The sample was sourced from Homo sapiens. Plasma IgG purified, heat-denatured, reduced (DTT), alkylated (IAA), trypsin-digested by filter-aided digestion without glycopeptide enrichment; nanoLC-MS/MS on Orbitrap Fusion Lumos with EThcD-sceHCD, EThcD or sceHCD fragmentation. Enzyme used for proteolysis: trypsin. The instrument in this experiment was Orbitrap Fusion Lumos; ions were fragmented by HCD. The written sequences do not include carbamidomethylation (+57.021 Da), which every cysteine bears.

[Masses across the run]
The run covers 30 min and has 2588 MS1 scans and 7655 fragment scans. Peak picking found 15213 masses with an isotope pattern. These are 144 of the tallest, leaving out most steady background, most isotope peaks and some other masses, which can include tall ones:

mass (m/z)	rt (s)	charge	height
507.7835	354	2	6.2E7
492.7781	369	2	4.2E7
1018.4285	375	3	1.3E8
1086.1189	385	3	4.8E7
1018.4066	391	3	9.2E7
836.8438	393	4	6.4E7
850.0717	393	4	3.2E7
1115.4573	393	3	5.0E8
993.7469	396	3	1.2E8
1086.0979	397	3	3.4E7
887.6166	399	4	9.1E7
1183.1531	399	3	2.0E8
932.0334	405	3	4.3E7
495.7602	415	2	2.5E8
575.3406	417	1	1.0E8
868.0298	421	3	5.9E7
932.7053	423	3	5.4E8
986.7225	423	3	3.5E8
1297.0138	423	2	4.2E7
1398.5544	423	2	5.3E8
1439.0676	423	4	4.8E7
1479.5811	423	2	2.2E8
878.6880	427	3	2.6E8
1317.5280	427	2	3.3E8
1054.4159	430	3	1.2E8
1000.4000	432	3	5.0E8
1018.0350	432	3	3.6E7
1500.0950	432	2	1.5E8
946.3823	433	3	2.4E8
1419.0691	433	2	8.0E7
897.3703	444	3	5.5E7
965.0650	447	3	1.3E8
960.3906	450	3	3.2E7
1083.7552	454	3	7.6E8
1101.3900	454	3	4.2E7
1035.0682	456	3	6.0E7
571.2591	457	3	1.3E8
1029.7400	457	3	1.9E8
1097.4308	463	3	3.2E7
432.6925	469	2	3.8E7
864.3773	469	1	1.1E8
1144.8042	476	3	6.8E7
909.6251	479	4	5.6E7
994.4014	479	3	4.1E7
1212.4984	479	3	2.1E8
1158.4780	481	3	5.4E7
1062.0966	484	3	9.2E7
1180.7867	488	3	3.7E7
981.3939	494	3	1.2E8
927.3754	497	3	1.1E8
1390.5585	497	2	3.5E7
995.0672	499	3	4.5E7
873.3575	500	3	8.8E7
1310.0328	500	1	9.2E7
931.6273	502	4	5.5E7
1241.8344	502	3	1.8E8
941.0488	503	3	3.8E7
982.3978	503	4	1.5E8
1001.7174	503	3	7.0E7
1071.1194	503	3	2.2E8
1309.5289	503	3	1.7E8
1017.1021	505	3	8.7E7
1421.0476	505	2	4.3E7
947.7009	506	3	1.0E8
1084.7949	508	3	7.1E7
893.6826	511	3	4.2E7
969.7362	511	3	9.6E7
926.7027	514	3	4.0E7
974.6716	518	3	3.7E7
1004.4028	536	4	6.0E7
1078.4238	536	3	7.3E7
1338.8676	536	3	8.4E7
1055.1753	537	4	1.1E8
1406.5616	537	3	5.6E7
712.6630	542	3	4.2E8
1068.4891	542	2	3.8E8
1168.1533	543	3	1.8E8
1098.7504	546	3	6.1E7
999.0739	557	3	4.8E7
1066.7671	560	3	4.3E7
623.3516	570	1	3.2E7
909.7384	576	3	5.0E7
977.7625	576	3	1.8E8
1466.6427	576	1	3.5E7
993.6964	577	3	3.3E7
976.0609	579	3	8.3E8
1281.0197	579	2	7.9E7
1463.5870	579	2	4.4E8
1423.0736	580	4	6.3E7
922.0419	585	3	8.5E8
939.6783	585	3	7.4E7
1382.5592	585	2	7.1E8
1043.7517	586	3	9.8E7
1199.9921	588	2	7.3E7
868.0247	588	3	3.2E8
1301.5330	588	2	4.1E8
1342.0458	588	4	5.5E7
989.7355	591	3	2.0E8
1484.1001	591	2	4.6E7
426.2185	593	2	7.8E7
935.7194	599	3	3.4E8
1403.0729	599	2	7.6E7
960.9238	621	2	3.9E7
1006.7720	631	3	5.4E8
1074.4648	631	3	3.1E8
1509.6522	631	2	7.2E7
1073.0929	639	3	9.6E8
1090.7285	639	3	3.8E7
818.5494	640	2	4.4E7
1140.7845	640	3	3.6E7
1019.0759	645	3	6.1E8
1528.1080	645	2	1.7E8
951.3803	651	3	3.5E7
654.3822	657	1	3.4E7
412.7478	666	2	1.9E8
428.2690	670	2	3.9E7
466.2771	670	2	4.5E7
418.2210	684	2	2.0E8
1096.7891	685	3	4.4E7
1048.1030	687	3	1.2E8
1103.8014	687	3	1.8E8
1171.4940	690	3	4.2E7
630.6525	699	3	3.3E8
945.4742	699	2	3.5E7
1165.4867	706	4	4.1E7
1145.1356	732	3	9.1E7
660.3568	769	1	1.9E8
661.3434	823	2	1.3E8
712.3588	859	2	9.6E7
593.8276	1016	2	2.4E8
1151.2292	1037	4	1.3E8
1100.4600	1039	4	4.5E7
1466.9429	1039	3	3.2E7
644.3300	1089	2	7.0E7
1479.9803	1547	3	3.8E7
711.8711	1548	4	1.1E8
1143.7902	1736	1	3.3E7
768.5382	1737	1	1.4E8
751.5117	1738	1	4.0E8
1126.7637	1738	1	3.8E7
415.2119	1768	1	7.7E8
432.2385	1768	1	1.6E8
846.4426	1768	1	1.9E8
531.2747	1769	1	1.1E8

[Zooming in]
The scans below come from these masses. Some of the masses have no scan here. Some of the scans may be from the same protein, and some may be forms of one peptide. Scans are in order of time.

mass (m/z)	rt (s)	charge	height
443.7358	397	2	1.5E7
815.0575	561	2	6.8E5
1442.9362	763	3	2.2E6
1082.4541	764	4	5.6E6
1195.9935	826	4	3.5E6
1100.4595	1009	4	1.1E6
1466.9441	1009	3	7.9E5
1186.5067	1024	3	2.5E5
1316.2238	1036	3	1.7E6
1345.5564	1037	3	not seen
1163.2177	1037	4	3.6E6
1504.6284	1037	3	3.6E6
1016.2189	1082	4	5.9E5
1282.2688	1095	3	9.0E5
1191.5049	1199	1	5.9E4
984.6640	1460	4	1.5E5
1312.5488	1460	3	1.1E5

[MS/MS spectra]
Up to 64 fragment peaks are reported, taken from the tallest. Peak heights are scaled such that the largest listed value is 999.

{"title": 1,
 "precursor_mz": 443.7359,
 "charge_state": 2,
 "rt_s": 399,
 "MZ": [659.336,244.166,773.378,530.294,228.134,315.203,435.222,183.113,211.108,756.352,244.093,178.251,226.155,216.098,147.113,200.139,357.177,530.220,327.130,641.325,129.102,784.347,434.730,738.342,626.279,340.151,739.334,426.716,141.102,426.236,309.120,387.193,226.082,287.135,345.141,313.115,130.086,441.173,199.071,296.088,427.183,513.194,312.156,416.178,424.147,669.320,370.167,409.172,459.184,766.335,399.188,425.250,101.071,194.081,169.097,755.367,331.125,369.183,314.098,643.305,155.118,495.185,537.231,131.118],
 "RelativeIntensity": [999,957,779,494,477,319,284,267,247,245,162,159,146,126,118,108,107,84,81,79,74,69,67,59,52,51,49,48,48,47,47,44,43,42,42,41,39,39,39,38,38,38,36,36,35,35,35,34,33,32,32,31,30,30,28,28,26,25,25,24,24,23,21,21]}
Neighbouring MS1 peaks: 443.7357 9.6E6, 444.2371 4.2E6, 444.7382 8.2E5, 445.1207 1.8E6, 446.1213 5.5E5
Peptide: unassigned

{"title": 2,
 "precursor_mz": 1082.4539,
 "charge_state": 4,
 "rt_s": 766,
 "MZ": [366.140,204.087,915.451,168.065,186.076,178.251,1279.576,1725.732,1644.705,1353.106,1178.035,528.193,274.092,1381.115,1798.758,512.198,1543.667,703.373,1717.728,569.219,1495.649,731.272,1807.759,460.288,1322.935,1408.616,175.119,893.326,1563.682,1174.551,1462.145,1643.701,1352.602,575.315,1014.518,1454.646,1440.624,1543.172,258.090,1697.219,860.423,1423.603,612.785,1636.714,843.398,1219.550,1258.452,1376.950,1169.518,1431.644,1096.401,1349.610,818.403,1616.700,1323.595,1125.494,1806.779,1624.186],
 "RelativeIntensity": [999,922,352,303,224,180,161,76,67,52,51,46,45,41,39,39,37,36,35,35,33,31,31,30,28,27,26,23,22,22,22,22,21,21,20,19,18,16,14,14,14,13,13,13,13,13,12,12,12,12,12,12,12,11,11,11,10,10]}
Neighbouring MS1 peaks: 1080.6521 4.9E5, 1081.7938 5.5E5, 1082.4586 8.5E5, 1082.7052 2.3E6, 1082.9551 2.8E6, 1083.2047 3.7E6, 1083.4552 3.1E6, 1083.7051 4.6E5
Peptide: GLTFQQN(HexNAc5Hex5Fuc1)ASSM(ox)CVPDQDTAIR [0.90]
Explained peaks: HexNAc-2H2O oxonium (168.065), y_1 (175.119), HexNAc-H2O oxonium (186.076), HexNAc oxonium (204.087), HexHexNAc oxonium (366.140), y_4 (460.288), HexHexNAcFuc oxonium (512.198), Hex2HexNAc oxonium (528.193), y_5 (575.315), y_6 (703.373), y_7 (818.403), b_8-17 (843.398), b_8 (860.423), y_8 (915.451), y_9 (1014.518), y_10 (1174.551), Y0^2 (1178.035), Y1^2 (1279.576), Y1+Fuc^2 (1352.602), Y1+Fuc^2 iso1 (1353.106), Y2^2 (1381.115), y_12 (1408.616), b_13-17 (1423.603), y_13-64 (1431.644), b_13 (1440.624), Y3^2 (1462.145), y_13 (1495.649), Y4^2 (1543.172), Y4^2 iso1 (1543.667), Y5^2 (1624.186)

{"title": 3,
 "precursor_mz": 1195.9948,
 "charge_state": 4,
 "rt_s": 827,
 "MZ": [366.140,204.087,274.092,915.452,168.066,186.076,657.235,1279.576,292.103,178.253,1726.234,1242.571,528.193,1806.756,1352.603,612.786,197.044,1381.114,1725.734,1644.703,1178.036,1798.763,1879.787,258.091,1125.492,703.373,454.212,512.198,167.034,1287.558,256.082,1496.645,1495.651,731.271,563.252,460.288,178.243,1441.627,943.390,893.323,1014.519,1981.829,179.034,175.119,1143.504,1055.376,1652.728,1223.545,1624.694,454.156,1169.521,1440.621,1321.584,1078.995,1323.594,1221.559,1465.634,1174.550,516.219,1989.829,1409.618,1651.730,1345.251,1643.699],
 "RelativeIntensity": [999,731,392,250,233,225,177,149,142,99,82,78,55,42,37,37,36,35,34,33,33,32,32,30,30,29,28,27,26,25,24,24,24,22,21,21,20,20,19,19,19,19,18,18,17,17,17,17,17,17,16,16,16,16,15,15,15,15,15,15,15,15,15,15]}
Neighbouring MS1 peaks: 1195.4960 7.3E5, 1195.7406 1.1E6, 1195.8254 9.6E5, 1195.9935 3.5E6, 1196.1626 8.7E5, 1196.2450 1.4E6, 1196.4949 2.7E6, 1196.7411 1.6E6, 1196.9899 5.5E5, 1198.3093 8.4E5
Peptide: GLTFQQN(HexNAc5Hex6Fuc1NeuAc1)ASSM(ox)CVPDQDTAIR picked at isotope +1 [0.90]
Explained peaks: HexNAc-2H2O oxonium (168.066), y_1 (175.119), HexNAc-H2O oxonium (186.076), HexNAc oxonium (204.087), NeuAc-H2O oxonium (274.092), NeuAc oxonium (292.103), HexHexNAc oxonium (366.140), y_4 (460.288), HexHexNAcFuc oxonium (512.198), Hex2HexNAc oxonium (528.193), HexHexNAcNeuAc oxonium (657.235), y_6 (703.373), y_8 (915.452), y_9 (1014.519), y_10 (1174.550), Y0^2 (1178.036), Y1^2 (1279.576), y_11 (1321.584), Y1+Fuc^2 (1352.603), Y2^2 (1381.114), b_13 (1440.621), b_13 iso1 (1441.627), y_13 (1495.651), y_13 iso1 (1496.645)

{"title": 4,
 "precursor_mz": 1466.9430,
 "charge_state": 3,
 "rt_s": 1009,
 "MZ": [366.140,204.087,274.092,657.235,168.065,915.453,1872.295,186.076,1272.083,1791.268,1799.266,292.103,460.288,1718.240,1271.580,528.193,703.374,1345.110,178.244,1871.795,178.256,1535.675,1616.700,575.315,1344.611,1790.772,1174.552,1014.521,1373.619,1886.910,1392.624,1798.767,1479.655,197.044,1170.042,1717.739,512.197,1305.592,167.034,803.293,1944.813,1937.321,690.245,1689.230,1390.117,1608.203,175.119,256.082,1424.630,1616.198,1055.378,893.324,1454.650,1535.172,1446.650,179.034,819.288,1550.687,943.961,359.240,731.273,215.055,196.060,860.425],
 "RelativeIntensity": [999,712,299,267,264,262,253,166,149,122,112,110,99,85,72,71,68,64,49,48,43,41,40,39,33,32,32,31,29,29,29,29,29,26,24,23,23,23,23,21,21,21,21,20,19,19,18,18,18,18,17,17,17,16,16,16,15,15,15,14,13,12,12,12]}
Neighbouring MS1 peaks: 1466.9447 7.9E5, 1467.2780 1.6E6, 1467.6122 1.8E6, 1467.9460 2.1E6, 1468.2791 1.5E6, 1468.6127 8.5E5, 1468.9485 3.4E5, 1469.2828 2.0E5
Peptide: GLTFQQN(HexNAc4Hex5Fuc1NeuAc1)ASSMCVPDQDTAIR [0.90]
Explained peaks: HexNAc-2H2O oxonium (168.065), y_1 (175.119), HexNAc-H2O oxonium (186.076), HexNAc oxonium (204.087), NeuAc-H2O oxonium (274.092), NeuAc oxonium (292.103), y_3 (359.240), HexHexNAc oxonium (366.140), y_4 (460.288), HexHexNAcFuc oxonium (512.197), Hex2HexNAc oxonium (528.193), y_5 (575.315), HexHexNAcNeuAc oxonium (657.235), y_6 (703.374), b_8 (860.425), y_8 (915.453), y_9 (1014.521), Y0^2 (1170.042), y_10 (1174.552), Y1^2 (1271.580), Y1^2 iso1 (1272.083), y_11 (1305.592), Y1+Fuc^2 (1344.611), Y1+Fuc^2 iso1 (1345.110), y_12 (1392.624), b_13 (1424.630), y_13 (1479.655), Y4^2 (1535.172), Y4^2 iso1 (1535.675), y_14 (1550.687), Y5^2 (1616.198), Y5^2 iso1 (1616.700)

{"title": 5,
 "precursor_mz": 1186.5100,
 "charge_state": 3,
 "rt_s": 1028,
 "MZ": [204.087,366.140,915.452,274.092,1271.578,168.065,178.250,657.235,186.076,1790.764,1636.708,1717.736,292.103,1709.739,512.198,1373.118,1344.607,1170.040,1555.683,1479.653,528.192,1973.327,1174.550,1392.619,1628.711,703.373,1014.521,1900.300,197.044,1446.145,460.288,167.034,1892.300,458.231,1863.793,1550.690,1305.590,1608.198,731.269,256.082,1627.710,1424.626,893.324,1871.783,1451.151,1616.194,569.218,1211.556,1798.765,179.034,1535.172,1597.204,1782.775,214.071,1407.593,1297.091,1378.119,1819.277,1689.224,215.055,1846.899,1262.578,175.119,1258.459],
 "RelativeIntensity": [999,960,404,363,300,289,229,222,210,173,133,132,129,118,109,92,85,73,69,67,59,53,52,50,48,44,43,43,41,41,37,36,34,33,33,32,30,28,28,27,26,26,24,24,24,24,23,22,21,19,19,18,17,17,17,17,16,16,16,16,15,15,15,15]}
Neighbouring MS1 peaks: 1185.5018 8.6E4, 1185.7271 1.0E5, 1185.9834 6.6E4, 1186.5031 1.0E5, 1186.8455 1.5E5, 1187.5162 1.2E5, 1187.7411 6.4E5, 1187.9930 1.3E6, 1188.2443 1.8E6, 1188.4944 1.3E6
Peptide: GLTFQQNASSMCVPDQDTAIR with an N-glycan of about 1216 Da, composition not settled, taking the precursor as the M+2 isotope peak [0.90]
Explained peaks: HexNAc-2H2O oxonium (168.065), y_1 (175.119), HexNAc-H2O oxonium (186.076), HexNAc oxonium (204.087), HexHexNAc oxonium (366.140), y_8^2 (458.231), y_4 (460.288), Hex2HexNAc oxonium (528.192), y_6 (703.373), y_8 (915.452), y_9 (1014.521), Y0^2 (1170.040), y_10 (1174.550), Y1^2 (1271.578), y_11 (1305.590), Y2^2 (1373.118), y_12 (1392.619), b_13-17 (1407.593), b_13 (1424.626), y_13 (1479.653), Y4^2 (1535.172), y_14 (1550.690), Y5^2 (1616.194), b_15 (1636.708)

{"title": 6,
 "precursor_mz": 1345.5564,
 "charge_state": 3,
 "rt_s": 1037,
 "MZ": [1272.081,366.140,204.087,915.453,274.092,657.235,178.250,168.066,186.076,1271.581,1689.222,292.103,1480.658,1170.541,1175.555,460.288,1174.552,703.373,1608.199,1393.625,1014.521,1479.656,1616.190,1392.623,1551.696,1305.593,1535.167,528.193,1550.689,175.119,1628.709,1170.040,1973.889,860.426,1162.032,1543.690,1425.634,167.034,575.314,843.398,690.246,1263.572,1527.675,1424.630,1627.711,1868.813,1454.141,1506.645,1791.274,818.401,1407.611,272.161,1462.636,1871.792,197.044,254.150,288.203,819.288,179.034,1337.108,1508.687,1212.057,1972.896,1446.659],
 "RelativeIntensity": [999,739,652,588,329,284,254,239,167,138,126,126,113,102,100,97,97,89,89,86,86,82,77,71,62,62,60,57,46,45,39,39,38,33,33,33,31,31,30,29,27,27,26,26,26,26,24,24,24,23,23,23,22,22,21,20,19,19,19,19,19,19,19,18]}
Peptide: GLTFQQN(HexNAc3Hex4Fuc1NeuAc1)ASSMCVPDQDTAIR picked at isotope +1 [0.90]
Explained peaks: HexNAc-2H2O oxonium (168.066), y_1 (175.119), HexNAc-H2O oxonium (186.076), HexNAc oxonium (204.087), b_3-18 (254.150), b_3 (272.161), NeuAc-H2O oxonium (274.092), y_2 (288.203), NeuAc oxonium (292.103), HexHexNAc oxonium (366.140), y_4 (460.288), Hex2HexNAc oxonium (528.193), y_5 (575.314), HexHexNAcNeuAc oxonium (657.235), y_6 (703.373), y_7 (818.401), b_8-17 (843.398), b_8 (860.426), y_8 (915.453), y_9 (1014.521), Y0^2 (1170.040), Y0^2 iso1 (1170.541), y_10 (1174.552), y_10 iso1 (1175.555), Y1^2 (1271.581), Y1^2 iso1 (1272.081), y_11 (1305.593), y_12 (1392.623), y_12 iso1 (1393.625), b_13-17 (1407.611), b_13 (1424.630), b_13 iso1 (1425.634), Y3^2 (1454.141), y_13-17 (1462.636), y_13 (1479.656), y_13 iso1 (1480.658), Y4^2 (1535.167), y_14 (1550.689), y_14 iso1 (1551.696), Y5^2 (1616.190)

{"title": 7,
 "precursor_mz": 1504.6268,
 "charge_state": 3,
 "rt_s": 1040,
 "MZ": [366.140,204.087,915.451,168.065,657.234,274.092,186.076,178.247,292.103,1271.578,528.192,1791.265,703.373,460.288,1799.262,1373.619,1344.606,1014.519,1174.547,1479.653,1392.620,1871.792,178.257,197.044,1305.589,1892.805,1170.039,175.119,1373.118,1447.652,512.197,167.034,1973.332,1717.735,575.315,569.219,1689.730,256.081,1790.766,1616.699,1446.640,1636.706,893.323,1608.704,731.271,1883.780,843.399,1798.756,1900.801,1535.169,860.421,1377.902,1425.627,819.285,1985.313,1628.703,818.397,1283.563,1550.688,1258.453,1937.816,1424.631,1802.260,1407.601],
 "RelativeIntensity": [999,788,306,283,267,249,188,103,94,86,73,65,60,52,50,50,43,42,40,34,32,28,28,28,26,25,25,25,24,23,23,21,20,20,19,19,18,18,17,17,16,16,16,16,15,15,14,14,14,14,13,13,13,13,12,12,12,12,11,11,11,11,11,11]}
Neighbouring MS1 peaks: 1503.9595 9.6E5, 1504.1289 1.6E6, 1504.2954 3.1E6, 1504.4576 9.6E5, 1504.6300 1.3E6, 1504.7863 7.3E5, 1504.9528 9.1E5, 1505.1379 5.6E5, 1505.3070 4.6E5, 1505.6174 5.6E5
Peptide: GLTFQQNASSMCVPDQDTAIR, glycosylated (about 2173 Da of glycan, composition uncertain) [0.90]
Explained peaks: HexNAc-2H2O oxonium (168.065), y_1 (175.119), HexNAc-H2O oxonium (186.076), HexNAc oxonium (204.087), HexHexNAc oxonium (366.140), y_4 (460.288), HexHexNAcFuc oxonium (512.197), Hex2HexNAc oxonium (528.192), y_5 (575.315), y_6 (703.373), y_7 (818.397), b_8-17 (843.399), b_8 (860.421), y_8 (915.451), y_9 (1014.519), Y0^2 (1170.039), y_10 (1174.547), Y1^2 (1271.578), y_11 (1305.589), Y1+Fuc^2 (1344.606), Y2^2 (1373.118), Y2^2 iso1 (1373.619), y_12 (1392.620), b_13-17 (1407.601), b_13 (1424.631), b_13 iso1 (1425.627), y_13 (1479.653), Y4^2 (1535.169), y_14 (1550.688), a_15 (1608.704), b_15 (1636.706)

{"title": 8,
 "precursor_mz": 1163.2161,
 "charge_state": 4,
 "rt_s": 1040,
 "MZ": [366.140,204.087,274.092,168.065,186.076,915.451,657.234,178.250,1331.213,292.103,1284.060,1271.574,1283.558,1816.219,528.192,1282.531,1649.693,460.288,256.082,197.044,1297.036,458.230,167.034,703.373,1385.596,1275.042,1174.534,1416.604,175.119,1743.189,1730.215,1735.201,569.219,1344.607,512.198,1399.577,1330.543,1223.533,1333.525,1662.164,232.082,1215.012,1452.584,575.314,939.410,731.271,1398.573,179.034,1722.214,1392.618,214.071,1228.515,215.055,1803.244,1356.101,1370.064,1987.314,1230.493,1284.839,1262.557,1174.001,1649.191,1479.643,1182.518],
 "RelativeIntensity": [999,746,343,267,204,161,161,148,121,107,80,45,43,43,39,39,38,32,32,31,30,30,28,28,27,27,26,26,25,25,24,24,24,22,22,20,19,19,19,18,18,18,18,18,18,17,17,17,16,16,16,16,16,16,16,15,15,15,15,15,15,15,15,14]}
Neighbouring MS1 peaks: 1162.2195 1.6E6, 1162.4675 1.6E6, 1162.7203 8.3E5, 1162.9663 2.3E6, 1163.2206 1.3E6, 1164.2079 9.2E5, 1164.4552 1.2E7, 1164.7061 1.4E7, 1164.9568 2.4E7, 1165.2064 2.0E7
Peptide: GLTFQQNASSMCVPDQDTAIR carrying about 2310 Da of N-glycan of unsettled composition, taking the precursor as the M+1 isotope peak [0.90]
Explained peaks: HexNAc-2H2O oxonium (168.065), y_1 (175.119), HexNAc-H2O oxonium (186.076), HexNAc oxonium (204.087), NeuAc-H2O oxonium (274.092), NeuAc oxonium (292.103), HexHexNAc oxonium (366.140), y_8^2 (458.230), y_4 (460.288), HexHexNAcFuc oxonium (512.198), Hex2HexNAc oxonium (528.192), y_5 (575.314), HexHexNAcNeuAc oxonium (657.234), y_6 (703.373), y_8 (915.451), Y1^2 (1271.574), Y1+Fuc^2 (1344.607), y_12 (1392.618), y_13 (1479.643)

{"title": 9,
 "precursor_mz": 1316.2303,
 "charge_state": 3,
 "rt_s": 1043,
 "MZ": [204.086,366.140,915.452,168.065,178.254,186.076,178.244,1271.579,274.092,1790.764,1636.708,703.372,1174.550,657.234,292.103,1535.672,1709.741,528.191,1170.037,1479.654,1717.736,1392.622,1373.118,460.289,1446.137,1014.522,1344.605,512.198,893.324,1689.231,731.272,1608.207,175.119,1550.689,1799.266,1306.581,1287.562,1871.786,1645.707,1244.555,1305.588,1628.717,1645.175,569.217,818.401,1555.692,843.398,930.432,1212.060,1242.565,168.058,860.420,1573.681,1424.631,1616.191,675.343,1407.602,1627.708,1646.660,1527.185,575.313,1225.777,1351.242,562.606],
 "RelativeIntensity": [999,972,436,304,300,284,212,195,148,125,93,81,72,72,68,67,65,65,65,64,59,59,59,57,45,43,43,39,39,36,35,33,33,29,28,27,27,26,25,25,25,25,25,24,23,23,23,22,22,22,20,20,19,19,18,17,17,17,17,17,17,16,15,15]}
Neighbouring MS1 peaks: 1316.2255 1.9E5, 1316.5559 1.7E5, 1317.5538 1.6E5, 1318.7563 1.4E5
Peptide: GLTFQQNASSMCVPDQDTAIR with an N-glycan of about 1607 Da, composition not settled, taking the precursor as the M+1 isotope peak [0.90]
Explained peaks: HexNAc-2H2O oxonium (168.065), y_1 (175.119), HexNAc-H2O oxonium (186.076), HexNAc oxonium (204.086), HexHexNAc oxonium (366.140), y_4 (460.289), HexHexNAcFuc oxonium (512.198), Hex2HexNAc oxonium (528.191), y_5 (575.313), b_6 (675.343), y_6 (703.372), y_7 (818.401), b_8-17 (843.398), b_8 (860.420), y_8 (915.452), b_9-17 (930.432), y_9 (1014.522), Y0^2 (1170.037), y_10 (1174.550), Y1^2 (1271.579), y_11 (1305.588), y_11 iso1 (1306.581), Y1+Fuc^2 (1344.605), Y2^2 (1373.118), y_12 (1392.622), b_13-17 (1407.602), b_13 (1424.631), Y2+Fuc^2 (1446.137), y_13 (1479.654), y_14 (1550.689), Y5^2 (1616.191), b_15 (1636.708)

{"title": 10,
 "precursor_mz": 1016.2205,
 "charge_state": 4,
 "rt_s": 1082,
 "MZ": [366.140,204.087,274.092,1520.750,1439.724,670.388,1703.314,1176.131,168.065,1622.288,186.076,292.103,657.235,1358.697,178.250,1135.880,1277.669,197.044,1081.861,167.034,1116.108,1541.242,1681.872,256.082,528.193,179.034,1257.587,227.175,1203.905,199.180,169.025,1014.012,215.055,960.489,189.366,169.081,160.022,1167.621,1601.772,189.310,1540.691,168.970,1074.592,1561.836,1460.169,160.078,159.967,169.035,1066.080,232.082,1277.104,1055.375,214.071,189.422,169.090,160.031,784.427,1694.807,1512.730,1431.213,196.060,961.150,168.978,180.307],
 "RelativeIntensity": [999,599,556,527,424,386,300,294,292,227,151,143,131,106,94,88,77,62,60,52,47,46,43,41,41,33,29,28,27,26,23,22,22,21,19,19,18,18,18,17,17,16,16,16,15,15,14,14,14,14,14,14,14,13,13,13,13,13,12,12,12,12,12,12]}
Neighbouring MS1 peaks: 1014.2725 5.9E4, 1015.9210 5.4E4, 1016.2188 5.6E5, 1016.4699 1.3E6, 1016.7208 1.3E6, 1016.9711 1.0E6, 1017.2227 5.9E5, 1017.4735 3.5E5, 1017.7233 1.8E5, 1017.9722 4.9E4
Peptide: unknown

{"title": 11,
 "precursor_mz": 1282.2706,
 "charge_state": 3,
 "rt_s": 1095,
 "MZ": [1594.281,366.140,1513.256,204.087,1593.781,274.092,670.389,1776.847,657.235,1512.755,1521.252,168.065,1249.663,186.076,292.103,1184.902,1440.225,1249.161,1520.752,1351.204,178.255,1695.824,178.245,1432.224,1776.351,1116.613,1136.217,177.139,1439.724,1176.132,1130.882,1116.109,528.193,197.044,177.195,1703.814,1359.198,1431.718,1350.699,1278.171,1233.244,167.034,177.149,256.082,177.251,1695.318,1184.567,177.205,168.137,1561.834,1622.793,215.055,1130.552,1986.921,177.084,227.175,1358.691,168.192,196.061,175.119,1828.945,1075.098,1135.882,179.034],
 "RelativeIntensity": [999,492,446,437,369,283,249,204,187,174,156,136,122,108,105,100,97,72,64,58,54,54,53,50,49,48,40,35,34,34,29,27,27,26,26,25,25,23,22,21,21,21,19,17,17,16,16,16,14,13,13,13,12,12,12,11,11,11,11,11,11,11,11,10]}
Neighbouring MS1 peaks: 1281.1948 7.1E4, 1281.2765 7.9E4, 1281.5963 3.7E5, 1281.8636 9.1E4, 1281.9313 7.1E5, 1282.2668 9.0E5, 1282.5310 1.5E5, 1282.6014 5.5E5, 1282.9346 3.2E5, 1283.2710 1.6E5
Peptide: no reliable match

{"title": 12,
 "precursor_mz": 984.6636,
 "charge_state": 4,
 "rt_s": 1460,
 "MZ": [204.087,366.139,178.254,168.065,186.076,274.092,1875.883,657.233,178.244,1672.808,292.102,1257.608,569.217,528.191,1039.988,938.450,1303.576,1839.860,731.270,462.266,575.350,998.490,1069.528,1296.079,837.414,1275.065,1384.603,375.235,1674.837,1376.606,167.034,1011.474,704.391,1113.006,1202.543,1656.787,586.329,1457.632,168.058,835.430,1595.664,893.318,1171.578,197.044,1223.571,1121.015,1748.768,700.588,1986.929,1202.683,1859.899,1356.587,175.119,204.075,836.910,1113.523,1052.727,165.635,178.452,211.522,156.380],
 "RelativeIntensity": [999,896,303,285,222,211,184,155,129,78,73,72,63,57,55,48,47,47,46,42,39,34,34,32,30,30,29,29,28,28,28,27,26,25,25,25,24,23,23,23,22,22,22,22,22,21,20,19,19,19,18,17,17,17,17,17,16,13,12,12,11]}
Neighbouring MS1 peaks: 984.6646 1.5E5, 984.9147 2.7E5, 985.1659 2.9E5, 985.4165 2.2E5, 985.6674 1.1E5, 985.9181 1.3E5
Peptide: N(HexNAc5Hex5Fuc1NeuAc1)TSISTAYMELSSLR [0.90]
Explained peaks: HexNAc-2H2O oxonium (168.065), y_1 (175.119), HexNAc-H2O oxonium (186.076), HexNAc oxonium (204.087), NeuAc-H2O oxonium (274.092), NeuAc oxonium (292.102), HexHexNAc oxonium (366.139), y_3 (375.235), y_4 (462.266), Hex2HexNAc oxonium (528.191), y_5 (575.350), HexHexNAcNeuAc oxonium (657.233), y_6 (704.391), y_7 (835.430), Y0^2 (836.910), Y0^2 iso1 (837.414), Y1^2 (938.450), y_8 (998.490), Y1+Fuc^2 (1011.474), Y2^2 (1039.988), y_9 (1069.528), Y2+Fuc^2 (1113.006), Y3^2 (1121.015), y_11 (1257.608), Y0 (1672.808), Y1 (1875.883)

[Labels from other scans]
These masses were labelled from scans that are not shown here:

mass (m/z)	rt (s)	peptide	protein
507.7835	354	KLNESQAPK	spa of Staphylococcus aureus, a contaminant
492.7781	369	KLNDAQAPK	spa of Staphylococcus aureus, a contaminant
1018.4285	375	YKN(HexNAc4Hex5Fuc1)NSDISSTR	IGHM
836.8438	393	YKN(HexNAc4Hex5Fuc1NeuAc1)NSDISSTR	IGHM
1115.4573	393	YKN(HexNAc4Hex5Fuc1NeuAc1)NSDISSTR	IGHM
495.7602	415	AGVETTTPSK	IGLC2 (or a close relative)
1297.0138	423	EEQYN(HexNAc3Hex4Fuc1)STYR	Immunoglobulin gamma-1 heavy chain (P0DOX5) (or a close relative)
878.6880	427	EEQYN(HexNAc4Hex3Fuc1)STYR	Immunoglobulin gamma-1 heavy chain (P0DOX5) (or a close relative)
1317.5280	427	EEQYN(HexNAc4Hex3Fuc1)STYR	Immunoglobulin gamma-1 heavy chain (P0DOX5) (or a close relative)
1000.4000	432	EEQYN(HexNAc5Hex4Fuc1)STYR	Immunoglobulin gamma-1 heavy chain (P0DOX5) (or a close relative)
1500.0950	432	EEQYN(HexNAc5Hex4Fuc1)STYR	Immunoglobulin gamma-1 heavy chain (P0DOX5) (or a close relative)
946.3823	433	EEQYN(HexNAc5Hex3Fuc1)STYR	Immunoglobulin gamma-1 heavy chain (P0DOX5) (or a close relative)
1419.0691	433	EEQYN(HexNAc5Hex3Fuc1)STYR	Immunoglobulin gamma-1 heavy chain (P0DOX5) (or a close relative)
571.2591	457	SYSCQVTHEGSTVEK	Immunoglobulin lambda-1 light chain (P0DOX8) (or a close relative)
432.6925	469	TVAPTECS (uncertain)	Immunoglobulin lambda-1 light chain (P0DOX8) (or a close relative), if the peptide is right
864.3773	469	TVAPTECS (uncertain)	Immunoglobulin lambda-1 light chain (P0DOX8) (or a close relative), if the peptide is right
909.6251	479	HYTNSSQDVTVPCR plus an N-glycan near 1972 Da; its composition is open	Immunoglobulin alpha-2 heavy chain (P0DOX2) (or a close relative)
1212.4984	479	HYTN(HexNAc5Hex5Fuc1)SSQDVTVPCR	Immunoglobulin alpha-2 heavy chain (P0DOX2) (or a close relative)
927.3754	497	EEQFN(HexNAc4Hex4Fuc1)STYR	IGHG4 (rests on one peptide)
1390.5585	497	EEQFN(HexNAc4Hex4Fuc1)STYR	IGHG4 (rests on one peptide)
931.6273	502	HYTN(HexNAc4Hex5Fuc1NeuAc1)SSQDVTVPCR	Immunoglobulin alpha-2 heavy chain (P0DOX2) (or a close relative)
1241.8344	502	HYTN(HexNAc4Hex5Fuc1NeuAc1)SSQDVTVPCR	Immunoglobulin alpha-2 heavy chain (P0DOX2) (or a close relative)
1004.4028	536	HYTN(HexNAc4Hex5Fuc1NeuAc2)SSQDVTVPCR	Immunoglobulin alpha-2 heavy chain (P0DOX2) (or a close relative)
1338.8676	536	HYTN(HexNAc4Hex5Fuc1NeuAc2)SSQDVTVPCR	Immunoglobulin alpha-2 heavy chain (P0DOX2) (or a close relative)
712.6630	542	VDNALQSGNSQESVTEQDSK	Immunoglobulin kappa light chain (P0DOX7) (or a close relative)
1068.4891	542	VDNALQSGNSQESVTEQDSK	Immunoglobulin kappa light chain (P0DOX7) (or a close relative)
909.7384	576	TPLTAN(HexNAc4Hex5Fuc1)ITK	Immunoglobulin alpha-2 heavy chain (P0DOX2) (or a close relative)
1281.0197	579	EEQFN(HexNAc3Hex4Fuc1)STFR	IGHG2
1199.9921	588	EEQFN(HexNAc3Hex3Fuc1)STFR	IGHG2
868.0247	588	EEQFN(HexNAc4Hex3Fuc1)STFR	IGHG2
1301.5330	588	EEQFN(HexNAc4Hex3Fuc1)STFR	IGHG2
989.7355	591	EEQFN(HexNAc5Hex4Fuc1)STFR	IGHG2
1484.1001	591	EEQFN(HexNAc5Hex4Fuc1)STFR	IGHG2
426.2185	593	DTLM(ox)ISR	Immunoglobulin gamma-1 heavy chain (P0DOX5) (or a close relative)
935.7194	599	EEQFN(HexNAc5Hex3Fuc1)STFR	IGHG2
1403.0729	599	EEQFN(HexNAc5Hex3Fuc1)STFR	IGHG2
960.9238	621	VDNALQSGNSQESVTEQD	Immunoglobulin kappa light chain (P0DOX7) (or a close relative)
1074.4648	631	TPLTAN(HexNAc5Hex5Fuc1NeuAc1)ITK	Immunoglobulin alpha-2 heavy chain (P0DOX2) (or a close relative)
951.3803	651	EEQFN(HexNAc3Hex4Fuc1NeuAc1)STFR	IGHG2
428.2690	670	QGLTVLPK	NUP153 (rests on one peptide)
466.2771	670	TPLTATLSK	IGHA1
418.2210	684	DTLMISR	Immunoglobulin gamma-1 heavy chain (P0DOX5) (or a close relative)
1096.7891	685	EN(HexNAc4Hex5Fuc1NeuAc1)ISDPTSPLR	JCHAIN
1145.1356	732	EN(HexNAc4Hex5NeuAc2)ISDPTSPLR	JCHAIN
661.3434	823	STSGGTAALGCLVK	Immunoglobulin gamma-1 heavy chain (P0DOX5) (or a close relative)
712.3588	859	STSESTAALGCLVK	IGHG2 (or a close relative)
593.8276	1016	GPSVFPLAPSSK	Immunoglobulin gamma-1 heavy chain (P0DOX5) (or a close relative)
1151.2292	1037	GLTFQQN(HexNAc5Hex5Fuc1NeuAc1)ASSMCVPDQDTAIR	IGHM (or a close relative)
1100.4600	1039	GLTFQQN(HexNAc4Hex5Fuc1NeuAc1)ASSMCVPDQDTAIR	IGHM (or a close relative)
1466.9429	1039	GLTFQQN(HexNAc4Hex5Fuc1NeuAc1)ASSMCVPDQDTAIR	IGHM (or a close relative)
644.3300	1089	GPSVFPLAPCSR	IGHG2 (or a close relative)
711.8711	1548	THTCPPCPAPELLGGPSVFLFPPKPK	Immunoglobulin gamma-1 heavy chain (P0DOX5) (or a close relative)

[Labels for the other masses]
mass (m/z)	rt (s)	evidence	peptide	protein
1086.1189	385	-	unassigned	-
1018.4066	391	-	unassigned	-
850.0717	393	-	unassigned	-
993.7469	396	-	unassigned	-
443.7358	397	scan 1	unassigned	-
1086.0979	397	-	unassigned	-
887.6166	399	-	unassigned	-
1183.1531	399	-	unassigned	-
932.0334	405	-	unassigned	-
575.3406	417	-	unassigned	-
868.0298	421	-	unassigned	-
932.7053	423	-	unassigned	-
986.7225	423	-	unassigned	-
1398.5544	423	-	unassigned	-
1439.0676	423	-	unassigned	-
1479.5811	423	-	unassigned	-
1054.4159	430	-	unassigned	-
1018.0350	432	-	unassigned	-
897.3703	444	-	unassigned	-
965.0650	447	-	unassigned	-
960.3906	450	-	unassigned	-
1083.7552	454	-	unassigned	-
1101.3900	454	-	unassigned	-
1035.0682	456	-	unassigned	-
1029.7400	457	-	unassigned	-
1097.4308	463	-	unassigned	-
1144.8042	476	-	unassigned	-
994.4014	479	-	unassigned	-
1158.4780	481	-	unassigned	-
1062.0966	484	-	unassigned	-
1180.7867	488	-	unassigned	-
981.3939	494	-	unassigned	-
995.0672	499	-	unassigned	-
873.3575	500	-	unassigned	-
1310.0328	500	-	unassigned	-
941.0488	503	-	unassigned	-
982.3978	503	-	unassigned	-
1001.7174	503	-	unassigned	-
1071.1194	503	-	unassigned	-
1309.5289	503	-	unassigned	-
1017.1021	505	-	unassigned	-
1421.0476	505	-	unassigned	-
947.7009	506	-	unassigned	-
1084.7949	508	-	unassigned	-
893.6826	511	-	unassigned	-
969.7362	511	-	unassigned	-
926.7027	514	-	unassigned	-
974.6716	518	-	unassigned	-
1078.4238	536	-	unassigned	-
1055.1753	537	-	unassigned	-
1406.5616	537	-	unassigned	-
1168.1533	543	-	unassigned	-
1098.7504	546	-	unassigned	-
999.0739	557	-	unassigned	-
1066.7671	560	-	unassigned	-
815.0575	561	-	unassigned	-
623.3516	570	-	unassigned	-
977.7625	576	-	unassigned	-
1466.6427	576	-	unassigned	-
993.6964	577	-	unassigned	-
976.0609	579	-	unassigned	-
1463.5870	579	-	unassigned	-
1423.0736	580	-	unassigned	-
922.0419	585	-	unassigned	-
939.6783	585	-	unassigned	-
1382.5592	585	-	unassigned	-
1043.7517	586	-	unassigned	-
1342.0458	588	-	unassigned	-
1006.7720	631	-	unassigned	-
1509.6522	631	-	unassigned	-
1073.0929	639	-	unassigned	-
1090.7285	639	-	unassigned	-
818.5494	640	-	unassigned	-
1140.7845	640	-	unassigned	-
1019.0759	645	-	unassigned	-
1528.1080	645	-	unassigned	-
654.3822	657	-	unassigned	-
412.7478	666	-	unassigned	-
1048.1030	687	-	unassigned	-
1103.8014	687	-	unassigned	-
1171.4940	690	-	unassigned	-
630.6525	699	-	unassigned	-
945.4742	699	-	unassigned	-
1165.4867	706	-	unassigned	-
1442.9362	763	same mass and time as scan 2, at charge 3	GLTFQQN(HexNAc5Hex5Fuc1)ASSM(ox)CVPDQDTAIR	IGHM (or a close relative)
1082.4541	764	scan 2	GLTFQQN(HexNAc5Hex5Fuc1)ASSM(ox)CVPDQDTAIR	IGHM (or a close relative)
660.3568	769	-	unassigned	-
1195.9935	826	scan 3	GLTFQQN(HexNAc5Hex6Fuc1NeuAc1)ASSM(ox)CVPDQDTAIR picked at isotope +1	IGHM (or a close relative)
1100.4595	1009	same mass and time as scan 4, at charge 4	GLTFQQN(HexNAc4Hex5Fuc1NeuAc1)ASSMCVPDQDTAIR	IGHM (or a close relative)
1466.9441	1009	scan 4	GLTFQQN(HexNAc4Hex5Fuc1NeuAc1)ASSMCVPDQDTAIR	IGHM (or a close relative)
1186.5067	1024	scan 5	GLTFQQNASSMCVPDQDTAIR carrying about 1216 Da of N-glycan of unsettled composition, taking the precursor as the M+2 isotope peak	IGHM (or a close relative)
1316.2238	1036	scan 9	GLTFQQNASSMCVPDQDTAIR plus an N-glycan near 1607 Da; its composition is open, taking the precursor as the M+1 isotope peak	IGHM (or a close relative)
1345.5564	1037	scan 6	GLTFQQN(HexNAc3Hex4Fuc1NeuAc1)ASSMCVPDQDTAIR picked at isotope +1	IGHM (or a close relative)
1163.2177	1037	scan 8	GLTFQQNASSMCVPDQDTAIR carrying about 2310 Da of N-glycan of unsettled composition, taking the precursor as the M+1 isotope peak	IGHM (or a close relative)
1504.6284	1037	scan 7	GLTFQQNASSMCVPDQDTAIR plus an N-glycan near 2173 Da; its composition is open	IGHM (or a close relative)
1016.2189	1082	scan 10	unassigned	-
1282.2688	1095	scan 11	unassigned	-
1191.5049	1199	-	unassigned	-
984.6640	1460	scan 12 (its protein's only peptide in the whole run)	N(HexNAc5Hex5Fuc1NeuAc1)TSISTAYMELSSLR	IGHV1-8 (rests on one peptide)
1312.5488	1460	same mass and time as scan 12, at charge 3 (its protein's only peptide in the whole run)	N(HexNAc5Hex5Fuc1NeuAc1)TSISTAYMELSSLR	IGHV1-8 (rests on one peptide)
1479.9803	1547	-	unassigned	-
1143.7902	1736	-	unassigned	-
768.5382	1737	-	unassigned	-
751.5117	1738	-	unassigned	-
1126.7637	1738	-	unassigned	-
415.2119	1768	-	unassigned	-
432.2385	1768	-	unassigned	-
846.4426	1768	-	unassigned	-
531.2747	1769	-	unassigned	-